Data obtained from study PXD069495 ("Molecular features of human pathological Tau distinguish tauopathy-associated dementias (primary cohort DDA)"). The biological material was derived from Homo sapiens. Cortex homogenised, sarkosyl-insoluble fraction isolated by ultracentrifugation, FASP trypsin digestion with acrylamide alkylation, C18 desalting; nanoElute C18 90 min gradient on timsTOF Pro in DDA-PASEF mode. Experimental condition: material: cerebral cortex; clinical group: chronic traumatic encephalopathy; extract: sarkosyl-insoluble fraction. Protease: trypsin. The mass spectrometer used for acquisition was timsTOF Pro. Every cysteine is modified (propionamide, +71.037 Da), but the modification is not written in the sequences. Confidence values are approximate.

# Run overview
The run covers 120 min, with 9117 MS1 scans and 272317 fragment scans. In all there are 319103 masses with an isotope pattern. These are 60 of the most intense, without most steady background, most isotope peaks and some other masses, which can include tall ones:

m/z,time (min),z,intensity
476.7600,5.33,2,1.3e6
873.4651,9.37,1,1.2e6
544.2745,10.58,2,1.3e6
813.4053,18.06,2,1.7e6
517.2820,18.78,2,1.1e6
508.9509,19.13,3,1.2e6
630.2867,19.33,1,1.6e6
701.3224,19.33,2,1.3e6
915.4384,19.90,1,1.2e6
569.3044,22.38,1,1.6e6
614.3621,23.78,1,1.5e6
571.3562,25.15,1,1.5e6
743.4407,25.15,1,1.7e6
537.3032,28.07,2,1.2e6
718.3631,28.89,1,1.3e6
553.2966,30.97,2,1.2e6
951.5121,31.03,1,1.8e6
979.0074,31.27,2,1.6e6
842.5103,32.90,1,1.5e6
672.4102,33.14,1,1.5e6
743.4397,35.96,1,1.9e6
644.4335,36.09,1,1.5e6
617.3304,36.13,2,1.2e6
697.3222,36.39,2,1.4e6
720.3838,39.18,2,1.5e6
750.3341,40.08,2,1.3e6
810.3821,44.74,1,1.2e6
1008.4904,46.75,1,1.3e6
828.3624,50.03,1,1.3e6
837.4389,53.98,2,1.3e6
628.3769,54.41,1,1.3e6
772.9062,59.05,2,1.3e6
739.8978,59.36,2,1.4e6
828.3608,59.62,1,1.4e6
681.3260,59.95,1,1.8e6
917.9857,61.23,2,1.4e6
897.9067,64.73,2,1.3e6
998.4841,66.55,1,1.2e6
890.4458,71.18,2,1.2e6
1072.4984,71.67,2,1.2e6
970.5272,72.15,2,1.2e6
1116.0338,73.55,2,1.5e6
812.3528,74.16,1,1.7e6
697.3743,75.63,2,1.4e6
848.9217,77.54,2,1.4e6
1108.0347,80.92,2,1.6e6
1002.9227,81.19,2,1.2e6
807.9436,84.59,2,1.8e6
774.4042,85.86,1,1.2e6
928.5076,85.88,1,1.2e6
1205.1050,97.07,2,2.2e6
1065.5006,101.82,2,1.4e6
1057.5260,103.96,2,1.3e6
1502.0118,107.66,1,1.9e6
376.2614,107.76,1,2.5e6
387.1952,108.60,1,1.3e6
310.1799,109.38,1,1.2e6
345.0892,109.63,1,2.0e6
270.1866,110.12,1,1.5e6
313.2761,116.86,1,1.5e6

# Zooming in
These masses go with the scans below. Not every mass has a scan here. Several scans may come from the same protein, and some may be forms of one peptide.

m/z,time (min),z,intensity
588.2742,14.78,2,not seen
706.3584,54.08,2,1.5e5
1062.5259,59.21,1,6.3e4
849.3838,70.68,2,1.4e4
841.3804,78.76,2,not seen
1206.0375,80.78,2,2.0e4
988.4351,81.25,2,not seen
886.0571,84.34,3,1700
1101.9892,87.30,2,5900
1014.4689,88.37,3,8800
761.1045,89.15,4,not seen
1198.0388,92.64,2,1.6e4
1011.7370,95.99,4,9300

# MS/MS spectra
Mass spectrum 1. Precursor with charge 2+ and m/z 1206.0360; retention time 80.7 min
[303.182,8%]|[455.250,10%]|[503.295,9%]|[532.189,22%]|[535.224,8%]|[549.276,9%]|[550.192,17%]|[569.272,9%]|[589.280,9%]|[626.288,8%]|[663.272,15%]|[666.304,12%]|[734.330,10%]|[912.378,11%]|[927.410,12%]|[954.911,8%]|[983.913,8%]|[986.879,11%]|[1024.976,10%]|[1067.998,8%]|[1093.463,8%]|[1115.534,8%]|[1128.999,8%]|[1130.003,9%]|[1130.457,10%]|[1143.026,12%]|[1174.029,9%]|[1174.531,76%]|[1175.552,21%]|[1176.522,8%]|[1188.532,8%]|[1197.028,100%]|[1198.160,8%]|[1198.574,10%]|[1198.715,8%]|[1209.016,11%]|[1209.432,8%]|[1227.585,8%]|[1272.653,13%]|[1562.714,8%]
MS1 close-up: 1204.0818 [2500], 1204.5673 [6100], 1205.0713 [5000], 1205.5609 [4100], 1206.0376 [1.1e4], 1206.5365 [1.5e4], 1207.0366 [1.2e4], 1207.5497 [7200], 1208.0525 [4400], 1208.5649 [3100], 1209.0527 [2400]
Assigned peaks: 569.272 = y5, 1227.585 = y11, 1562.714 = y14 +TYA, 1067.998 = y19^2+, 550.192 = b4, 663.272 = b5 +I, 734.330 = b6 +A, 532.189 = b4-H2O, 1197.028 = precursor-H2O^2+
Proposed sequence: EM[Oxidation]SWIADTYASTIGHYDINAH (75%)

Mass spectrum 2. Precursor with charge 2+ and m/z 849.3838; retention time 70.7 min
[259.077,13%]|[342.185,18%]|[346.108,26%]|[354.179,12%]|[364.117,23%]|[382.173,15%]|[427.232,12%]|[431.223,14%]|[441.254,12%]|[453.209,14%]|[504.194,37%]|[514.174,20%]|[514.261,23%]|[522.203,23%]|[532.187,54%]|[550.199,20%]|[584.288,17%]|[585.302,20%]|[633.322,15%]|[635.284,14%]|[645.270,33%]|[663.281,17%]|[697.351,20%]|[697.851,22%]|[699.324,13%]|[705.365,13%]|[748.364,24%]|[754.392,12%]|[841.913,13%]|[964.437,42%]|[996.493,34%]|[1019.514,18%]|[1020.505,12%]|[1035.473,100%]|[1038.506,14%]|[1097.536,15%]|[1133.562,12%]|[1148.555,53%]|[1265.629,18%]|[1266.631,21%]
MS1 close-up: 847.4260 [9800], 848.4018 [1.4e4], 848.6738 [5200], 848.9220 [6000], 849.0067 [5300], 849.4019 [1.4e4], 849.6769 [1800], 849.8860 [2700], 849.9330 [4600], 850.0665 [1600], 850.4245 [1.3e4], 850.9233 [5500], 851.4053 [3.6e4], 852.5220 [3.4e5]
Assigned peaks: 427.232 = y4, 514.261 = y5 +S, 585.302 = y6 +A, 748.364 = y7 +Y, 964.437 = y9 +DT, 1035.473 = y10 +A, 1148.555 = y11 +I, 364.117 = b3 +EM[Oxidation]S, 550.199 = b4 +W, 663.281 = b5 +I, 259.077 = b2-H2O, 346.108 = b3-H2O, 532.187 = b4-H2O, 645.270 = b5-H2O, 522.203 = a4, 635.284 = a5
Proposed sequence: EM[Oxidation]SWIADTYASTIGH (99%)

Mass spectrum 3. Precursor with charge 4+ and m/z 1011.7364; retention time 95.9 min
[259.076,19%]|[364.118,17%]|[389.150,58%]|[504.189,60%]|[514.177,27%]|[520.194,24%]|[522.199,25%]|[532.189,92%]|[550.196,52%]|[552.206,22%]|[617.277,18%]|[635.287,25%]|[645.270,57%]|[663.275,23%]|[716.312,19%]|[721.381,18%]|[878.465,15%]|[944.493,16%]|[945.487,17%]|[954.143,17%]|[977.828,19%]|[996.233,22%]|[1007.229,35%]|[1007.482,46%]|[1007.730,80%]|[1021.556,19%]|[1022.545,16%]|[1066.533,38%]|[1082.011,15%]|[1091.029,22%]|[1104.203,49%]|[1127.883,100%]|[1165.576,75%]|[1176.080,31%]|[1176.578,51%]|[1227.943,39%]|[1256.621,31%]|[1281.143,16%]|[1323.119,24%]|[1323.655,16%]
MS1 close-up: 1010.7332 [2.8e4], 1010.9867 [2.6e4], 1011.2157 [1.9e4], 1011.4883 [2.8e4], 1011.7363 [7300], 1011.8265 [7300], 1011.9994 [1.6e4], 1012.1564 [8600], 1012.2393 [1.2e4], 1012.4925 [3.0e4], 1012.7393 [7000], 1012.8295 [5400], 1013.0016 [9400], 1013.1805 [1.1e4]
Compared with scan 2, this peptide measures about 2346.16 Da heavier. Recurring here: scan 2's b3, b4 and b5.
Assigned peaks: 1021.556 = y10, 954.143 = y27^3+, 977.828 = y28^3+ +A, 1104.203 = y31^3+ +DTY, 1127.883 = y32^3+ +A, 1165.576 = y33^3+ +I, 1256.621 = y35^3+ +SW, 364.118 = b3 +EM[Oxidation]S, 550.196 = b4 +W, 663.275 = b5 +I, 259.076 = b2-H2O, 532.189 = b4-H2O, 645.270 = b5-H2O, 716.312 = b6-H2O, 522.199 = a4, 635.287 = a5, 1007.229 = precursor-H2O^4+, 1007.482 = precursor-NH3^4+, 1007.730 = precursor-NH3^4+ iso1
Proposed sequence: EM[Oxidation]SWIADTYASTIGHYDINAHACVTGKPISQGGIHGR (60%)

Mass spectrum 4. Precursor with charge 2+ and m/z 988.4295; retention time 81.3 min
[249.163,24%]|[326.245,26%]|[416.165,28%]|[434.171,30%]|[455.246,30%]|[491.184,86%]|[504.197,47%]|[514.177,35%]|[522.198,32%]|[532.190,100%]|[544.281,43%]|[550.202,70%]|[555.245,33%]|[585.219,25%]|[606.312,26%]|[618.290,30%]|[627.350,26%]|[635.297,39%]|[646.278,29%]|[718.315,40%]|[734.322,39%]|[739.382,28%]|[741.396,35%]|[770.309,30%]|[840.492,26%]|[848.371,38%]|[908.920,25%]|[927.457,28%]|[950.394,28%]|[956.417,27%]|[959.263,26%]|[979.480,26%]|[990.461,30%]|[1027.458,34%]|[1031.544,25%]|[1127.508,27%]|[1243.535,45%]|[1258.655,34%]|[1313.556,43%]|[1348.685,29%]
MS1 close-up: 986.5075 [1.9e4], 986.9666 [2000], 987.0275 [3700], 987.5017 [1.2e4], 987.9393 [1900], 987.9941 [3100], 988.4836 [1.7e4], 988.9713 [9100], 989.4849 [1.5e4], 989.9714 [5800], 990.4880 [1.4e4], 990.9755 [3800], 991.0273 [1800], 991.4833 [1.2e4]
Assigned peaks: 434.171 = y3 +HYD, 491.184 = y4 +G, 1127.508 = y10, 1313.556 = y12 +AD, 550.202 = b4, 734.322 = b6 +IA, 950.394 = b8 +DT, 416.165 = y3-H2O, 555.245 = y10-H2O^2+, 532.190 = b4-H2O
Proposed sequence: EM[Oxidation]SWIADTYASTIGHYD (55%) or EMSW[Oxidation]IADTYASTIGHYD (20%)

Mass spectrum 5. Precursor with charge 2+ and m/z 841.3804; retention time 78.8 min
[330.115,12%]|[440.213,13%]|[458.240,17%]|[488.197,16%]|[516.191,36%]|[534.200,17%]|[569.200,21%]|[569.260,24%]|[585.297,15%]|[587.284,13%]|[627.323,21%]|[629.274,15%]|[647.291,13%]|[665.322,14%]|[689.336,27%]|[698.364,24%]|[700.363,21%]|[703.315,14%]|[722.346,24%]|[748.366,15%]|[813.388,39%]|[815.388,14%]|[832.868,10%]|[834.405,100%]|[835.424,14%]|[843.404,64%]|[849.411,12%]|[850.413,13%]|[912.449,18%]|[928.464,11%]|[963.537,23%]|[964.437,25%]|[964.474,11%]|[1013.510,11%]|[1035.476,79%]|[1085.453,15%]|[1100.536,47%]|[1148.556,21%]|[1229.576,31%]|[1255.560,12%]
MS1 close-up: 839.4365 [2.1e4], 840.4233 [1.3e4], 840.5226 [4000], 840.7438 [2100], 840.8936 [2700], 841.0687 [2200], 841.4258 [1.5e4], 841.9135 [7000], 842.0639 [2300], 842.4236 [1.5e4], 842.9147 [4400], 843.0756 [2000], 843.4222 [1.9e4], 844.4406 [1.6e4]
Relative to scan 2, this peptide measures about 16.01 Da lighter. Recurring here: scan 2's y6, y7, y9, y10 and y11. Shifted by that mass: that scan's b4 to 534.200.
Assigned peaks: 585.297 = y6, 748.366 = y7 +Y, 849.411 = y8 +T, 964.437 = y9 +D, 1035.476 = y10 +A, 1148.556 = y11 +I, 534.200 = b4, 647.291 = b5 +I, 330.115 = b3-H2O, 516.191 = b4-H2O, 629.274 = b5-H2O, 832.868 = precursor-NH3^2+, 458.240 = internal-SWIA, 850.413 = y8 iso1
Proposed sequence: EMSWIADTYASTIGH (90%)

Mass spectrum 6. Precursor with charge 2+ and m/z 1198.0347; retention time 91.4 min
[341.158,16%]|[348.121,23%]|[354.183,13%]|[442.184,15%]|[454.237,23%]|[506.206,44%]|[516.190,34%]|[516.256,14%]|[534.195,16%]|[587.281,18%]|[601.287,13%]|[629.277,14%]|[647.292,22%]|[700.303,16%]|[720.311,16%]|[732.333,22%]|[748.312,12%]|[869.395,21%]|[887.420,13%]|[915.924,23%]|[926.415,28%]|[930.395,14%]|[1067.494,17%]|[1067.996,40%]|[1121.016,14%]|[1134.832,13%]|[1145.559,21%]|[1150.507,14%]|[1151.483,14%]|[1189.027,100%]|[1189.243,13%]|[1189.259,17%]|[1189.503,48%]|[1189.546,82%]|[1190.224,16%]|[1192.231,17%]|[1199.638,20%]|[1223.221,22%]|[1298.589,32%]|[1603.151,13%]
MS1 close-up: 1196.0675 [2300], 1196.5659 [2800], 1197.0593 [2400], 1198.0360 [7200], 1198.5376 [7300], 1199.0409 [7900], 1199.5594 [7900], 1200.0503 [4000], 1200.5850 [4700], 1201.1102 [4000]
Compared with scan 5, the neutral mass is about 713.31 Da heavier. Recurring here: scan 5's b4 and b5. Moved by the same mass: scan 5's y6 to 1298.589 (y12 here).
Assigned peaks: 341.158 = y3 +NAH, 454.237 = y4 +I, 732.333 = y6 +YD, 869.395 = y7 +H, 926.415 = y8 +G, 1298.589 = y12, 1067.996 = y19^2+, 348.121 = b3 +EMS, 534.195 = b4 +W, 647.292 = b5 +I, 516.190 = b4-H2O, 629.277 = b5-H2O, 700.303 = b6-H2O, 1150.507 = b10-H2O, 506.206 = a4, 1189.027 = precursor-H2O^2+, 1189.503 = precursor-NH3^2+
Proposed sequence: EMSWIADTYASTIGHYDINAH (99%)

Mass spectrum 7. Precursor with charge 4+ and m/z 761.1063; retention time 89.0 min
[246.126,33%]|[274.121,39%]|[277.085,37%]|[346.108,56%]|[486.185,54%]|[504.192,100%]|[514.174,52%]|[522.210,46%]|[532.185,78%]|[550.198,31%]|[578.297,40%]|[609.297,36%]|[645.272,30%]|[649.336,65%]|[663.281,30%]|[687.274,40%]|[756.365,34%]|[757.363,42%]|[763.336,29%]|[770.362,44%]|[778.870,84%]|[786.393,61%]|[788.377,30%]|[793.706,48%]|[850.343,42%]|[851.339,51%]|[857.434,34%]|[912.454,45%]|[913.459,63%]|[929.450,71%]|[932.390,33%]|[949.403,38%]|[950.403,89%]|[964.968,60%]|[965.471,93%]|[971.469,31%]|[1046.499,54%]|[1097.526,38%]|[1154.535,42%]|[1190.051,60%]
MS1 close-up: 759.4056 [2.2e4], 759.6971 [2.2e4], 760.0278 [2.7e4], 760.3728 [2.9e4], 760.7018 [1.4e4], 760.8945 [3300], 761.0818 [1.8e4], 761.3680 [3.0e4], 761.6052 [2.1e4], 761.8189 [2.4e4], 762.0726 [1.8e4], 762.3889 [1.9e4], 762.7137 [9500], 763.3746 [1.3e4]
Assigned peaks: 578.297 = y5, 649.336 = y6 +A, 786.393 = y7 +H, 857.434 = y8 +A, 971.469 = y9 +N, 778.870 = y14^2+, 929.450 = y17^2+ +STI, 964.968 = y18^2+ +A, 1046.499 = y19^2+ +Y, 1154.535 = y21^2+ +DT, 1190.051 = y22^2+ +A, 793.706 = y22^3+, 277.085 = b2 +EM[Oxidation], 550.198 = b4 +SW, 663.281 = b5 +I, 770.362 = y14-NH3^2+, 346.108 = b3-H2O, 532.185 = b4-H2O, 645.272 = b5-H2O, 932.390 = b8-H2O, 246.126 = internal-SW-CO, 274.121 = internal-SW, 965.471 = y18^2+ iso1
Proposed sequence: EM[Oxidation]SWIADTYASTIGHYDINAHACVTGK (98%)

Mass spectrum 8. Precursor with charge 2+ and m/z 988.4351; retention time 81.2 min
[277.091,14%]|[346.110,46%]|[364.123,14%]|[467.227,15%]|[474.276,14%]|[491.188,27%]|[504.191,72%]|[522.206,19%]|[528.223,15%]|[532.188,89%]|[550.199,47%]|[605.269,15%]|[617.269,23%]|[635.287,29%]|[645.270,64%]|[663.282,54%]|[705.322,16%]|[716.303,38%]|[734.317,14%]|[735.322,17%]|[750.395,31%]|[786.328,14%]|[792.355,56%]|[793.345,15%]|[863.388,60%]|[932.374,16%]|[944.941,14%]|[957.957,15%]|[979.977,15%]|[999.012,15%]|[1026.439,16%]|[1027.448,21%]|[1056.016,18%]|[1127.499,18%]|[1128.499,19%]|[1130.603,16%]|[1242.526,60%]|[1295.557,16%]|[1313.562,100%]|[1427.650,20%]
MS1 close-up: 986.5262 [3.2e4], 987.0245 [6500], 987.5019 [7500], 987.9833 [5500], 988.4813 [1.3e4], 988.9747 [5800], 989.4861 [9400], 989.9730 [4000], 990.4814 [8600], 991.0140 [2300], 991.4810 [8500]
Compared with scan 2, the neutral mass is about 278.10 Da heavier. The peaks in common include scan 2's b4 and b5. Shifted by that mass: that scan's y4 to 705.322 (y6 here), y5 to 792.355 (y7 here), y6 to 863.388 (y8 here), y9 to 1242.526 (y11 here), y10 to 1313.562 (y12 here).
Assigned peaks: 491.188 = y4, 705.322 = y6 +TI, 792.355 = y7 +S, 863.388 = y8 +A, 1127.499 = y10 +TY, 1242.526 = y11 +D, 1313.562 = y12 +A, 550.199 = b4, 663.282 = b5 +I, 734.317 = b6 +A, 1295.557 = y12-H2O, 346.110 = b3-H2O, 532.188 = b4-H2O, 645.270 = b5-H2O, 716.303 = b6-H2O, 932.374 = b8-H2O, 635.287 = a5, 1128.499 = y10 iso1
Proposed sequence: EM[Oxidation]SWIADTYASTIGHYD (98%)

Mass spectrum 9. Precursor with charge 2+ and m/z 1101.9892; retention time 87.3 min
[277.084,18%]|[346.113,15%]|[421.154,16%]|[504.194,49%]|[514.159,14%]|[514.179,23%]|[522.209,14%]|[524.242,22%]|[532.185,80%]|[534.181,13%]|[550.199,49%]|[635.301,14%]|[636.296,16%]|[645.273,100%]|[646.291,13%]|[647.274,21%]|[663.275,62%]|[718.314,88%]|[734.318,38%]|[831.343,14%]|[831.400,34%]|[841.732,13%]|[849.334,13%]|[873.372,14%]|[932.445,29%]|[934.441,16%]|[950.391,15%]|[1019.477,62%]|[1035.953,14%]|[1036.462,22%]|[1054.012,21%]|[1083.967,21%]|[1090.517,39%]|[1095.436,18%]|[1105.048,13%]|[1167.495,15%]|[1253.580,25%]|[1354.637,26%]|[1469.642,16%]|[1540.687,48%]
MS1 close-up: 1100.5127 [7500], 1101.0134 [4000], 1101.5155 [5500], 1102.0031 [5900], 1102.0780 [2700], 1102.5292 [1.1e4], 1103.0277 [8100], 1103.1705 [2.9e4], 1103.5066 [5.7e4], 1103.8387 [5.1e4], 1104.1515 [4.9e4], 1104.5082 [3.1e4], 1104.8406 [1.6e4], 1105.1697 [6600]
Compared with scan 8, the neutral mass is about 227.11 Da heavier. Recurring here: that scan's b4, b5 and b6. Moved by the same mass: that scan's y4 to 718.314 (y6 here), y6 to 932.445 (y8 here), y7 to 1019.477 (y9 here), y8 to 1090.517 (y10 here), y10 to 1354.637 (y12 here).
Assigned peaks: 524.242 = y4, 718.314 = y6 +GH, 831.400 = y7 +I, 932.445 = y8 +T, 1019.477 = y9 +S, 1090.517 = y10 +A, 1253.580 = y11 +Y, 1354.637 = y12 +T, 1469.642 = y13 +D, 1540.687 = y14 +A, 277.084 = b2 +EM[Oxidation], 550.199 = b4 +SW, 663.275 = b5 +I, 734.318 = b6 +A, 849.334 = b7 +D, 950.391 = b8 +T, 1035.953 = b18^2+, 532.185 = b4-H2O, 645.273 = b5-H2O, 831.343 = b7-H2O, 1095.436 = b9-H2O, 421.154 = internal-M[Oxidation]SW, 1036.462 = b18^2+ iso1
Proposed sequence: EM[Oxidation]SWIADTYASTIGHYDIN (98%)

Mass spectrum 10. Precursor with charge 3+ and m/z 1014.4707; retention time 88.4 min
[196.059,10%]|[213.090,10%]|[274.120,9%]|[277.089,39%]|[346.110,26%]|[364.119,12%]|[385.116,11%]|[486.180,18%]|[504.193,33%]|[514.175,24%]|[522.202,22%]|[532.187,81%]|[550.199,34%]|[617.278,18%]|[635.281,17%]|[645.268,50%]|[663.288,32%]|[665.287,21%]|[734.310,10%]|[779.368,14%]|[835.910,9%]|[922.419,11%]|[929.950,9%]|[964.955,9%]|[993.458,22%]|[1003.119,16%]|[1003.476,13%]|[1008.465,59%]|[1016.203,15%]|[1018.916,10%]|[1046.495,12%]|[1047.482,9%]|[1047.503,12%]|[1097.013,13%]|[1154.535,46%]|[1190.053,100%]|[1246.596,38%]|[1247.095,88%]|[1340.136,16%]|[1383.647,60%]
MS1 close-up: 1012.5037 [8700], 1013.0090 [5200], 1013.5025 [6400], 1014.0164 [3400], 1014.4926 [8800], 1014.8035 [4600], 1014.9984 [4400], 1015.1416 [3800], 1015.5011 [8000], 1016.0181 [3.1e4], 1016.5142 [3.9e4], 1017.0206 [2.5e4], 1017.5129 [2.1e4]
Same neutral mass as scan 7, at another charge. The peaks in common include scan 7's b2, b4, b5, y18^2+, y19^2+, y21^2+ and y22^2+.
Assigned peaks: 964.955 = y18^2+, 1046.495 = y19^2+ +Y, 1097.013 = y20^2+ +T, 1154.535 = y21^2+ +D, 1190.053 = y22^2+ +A, 1246.596 = y23^2+ +I, 277.089 = b2 +EM[Oxidation], 364.119 = b3 +S, 550.199 = b4 +W, 663.288 = b5 +I, 734.310 = b6 +A, 346.110 = b3-H2O, 532.187 = b4-H2O, 645.268 = b5-H2O, 522.202 = a4, 635.281 = a5, 1008.465 = precursor-H2O^3+, 274.120 = internal-SW, 1247.095 = y23^2+ iso1
Proposed sequence: EM[Oxidation]SWIADTYASTIGHYDINAHACVTGK (90%)

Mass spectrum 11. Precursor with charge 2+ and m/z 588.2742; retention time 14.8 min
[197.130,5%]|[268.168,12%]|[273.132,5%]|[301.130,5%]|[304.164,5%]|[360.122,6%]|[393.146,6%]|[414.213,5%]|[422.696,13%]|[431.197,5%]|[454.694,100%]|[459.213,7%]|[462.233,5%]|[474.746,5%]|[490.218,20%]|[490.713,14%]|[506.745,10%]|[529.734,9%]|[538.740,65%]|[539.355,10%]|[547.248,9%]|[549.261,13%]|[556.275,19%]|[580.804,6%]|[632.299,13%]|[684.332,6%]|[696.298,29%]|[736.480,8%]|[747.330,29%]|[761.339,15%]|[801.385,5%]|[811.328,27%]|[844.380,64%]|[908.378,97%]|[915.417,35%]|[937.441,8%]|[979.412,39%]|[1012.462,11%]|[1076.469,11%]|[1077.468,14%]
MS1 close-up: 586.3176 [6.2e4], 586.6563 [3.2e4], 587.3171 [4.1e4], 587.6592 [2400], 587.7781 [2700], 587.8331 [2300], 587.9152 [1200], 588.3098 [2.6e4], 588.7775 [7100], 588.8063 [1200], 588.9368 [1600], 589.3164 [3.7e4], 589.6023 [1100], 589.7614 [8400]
Assigned peaks: 304.164 = y2 +ER, 462.233 = y4 +TG, 549.261 = y5 +S, 696.298 = y6 +M[Oxidation], 811.328 = y7 +D, 908.378 = y8 +P, 454.694 = y8^2+, 979.412 = y9 +A, 490.218 = y9^2+, 1076.469 = y10 +P, 538.740 = y10^2+, 197.130 = b2 +VP, 268.168 = b3 +A, 632.299 = y6-CH4SO, 747.330 = y7-CH4SO, 844.380 = y8-CH4SO, 422.696 = y8-CH4SO^2+, 915.417 = y9-CH4SO, 529.734 = y10-H2O^2+, 556.275 = precursor-CH4SO^2+, 360.122 = internal-PDM[Oxidation], 393.146 = internal-M[Oxidation]STG, 1077.468 = y10 iso1
Proposed sequence: VPAPDM[Oxidation]STGER (99%)

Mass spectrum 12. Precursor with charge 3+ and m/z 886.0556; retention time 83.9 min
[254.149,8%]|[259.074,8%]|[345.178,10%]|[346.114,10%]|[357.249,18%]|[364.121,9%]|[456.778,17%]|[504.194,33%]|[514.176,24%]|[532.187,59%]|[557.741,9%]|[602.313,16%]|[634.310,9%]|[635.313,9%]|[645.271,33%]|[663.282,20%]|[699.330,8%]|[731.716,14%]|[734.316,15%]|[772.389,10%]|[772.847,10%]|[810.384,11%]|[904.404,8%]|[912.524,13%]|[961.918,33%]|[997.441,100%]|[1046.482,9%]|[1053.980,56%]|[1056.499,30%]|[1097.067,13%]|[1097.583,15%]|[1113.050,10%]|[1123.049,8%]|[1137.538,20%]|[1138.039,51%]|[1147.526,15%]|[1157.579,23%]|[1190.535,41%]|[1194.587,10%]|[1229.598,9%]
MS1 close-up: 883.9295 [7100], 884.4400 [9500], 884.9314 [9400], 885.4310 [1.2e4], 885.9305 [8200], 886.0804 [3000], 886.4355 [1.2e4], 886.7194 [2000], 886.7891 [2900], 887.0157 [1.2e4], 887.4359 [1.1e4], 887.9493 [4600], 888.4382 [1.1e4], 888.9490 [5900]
Against scan 10, this peptide measures about 385.25 Da lighter. Recurring here: that scan's b3, b5 and b6. Moved by the same mass, divided by the ion's charge: that scan's y20^2+ to 904.404 (y16^2+ here), y21^2+ to 961.918 (y17^2+ here), y22^2+ to 997.441 (y18^2+ here), y23^2+ to 1053.980 (y19^2+ here).
Assigned peaks: 699.330 = y6, 557.741 = y9^2+ +HYD, 904.404 = y16^2+, 961.918 = y17^2+ +D, 997.441 = y18^2+ +A, 1053.980 = y19^2+ +I, 1190.535 = y21^2+ +SW, 364.121 = b3 +EM[Oxidation]S, 663.282 = b5 +WI, 734.316 = b6 +A, 259.074 = b2-H2O, 532.187 = b4-H2O, 645.271 = b5-H2O
Proposed sequence: EM[Oxidation]SWIADTYASTIGHYDINAHAC (90%)

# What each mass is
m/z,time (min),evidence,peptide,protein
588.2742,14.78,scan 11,VPAPDM[Oxidation]STGER,GLUD1
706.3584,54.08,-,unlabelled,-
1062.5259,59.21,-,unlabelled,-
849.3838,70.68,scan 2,EM[Oxidation]SWIADTYASTIGH,GLUD1 (or a close relative)
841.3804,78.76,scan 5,EMSWIADTYASTIGH,GLUD1 (or a close relative)
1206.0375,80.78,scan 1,EM[Oxidation]SWIADTYASTIGHYDINAH (uncertain),"GLUD1 (or a close relative), if the peptide is right"
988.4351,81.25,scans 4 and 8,EM[Oxidation]SWIADTYASTIGHYD,GLUD1 (or a close relative)
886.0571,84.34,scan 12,EM[Oxidation]SWIADTYASTIGHYDINAHAC,GLUD1 (or a close relative)
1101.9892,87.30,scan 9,EM[Oxidation]SWIADTYASTIGHYDIN,GLUD1 (or a close relative)
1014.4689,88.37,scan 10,EM[Oxidation]SWIADTYASTIGHYDINAHACVTGK,GLUD1 (or a close relative)
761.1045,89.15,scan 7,EM[Oxidation]SWIADTYASTIGHYDINAHACVTGK,GLUD1 (or a close relative)
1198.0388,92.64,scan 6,EMSWIADTYASTIGHYDINAH,GLUD1 (or a close relative)
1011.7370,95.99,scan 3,EM[Oxidation]SWIADTYASTIGHYDINAHACVTGKPISQGGIHGR (uncertain),"GLUD1 (or a close relative), if the peptide is right"

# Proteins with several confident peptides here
- Scans 2, 5, 6, 7, 8, 9, 10, 11 and 12: 7 peptides of Glutamate dehydrogenase 1, mitochondrial (GLUD1, P00367). These scans cover residues 221-258 of its 558 residues. 6 of the peptides could also come from a close relative. Scans 1, 3 and 4 may belong here too.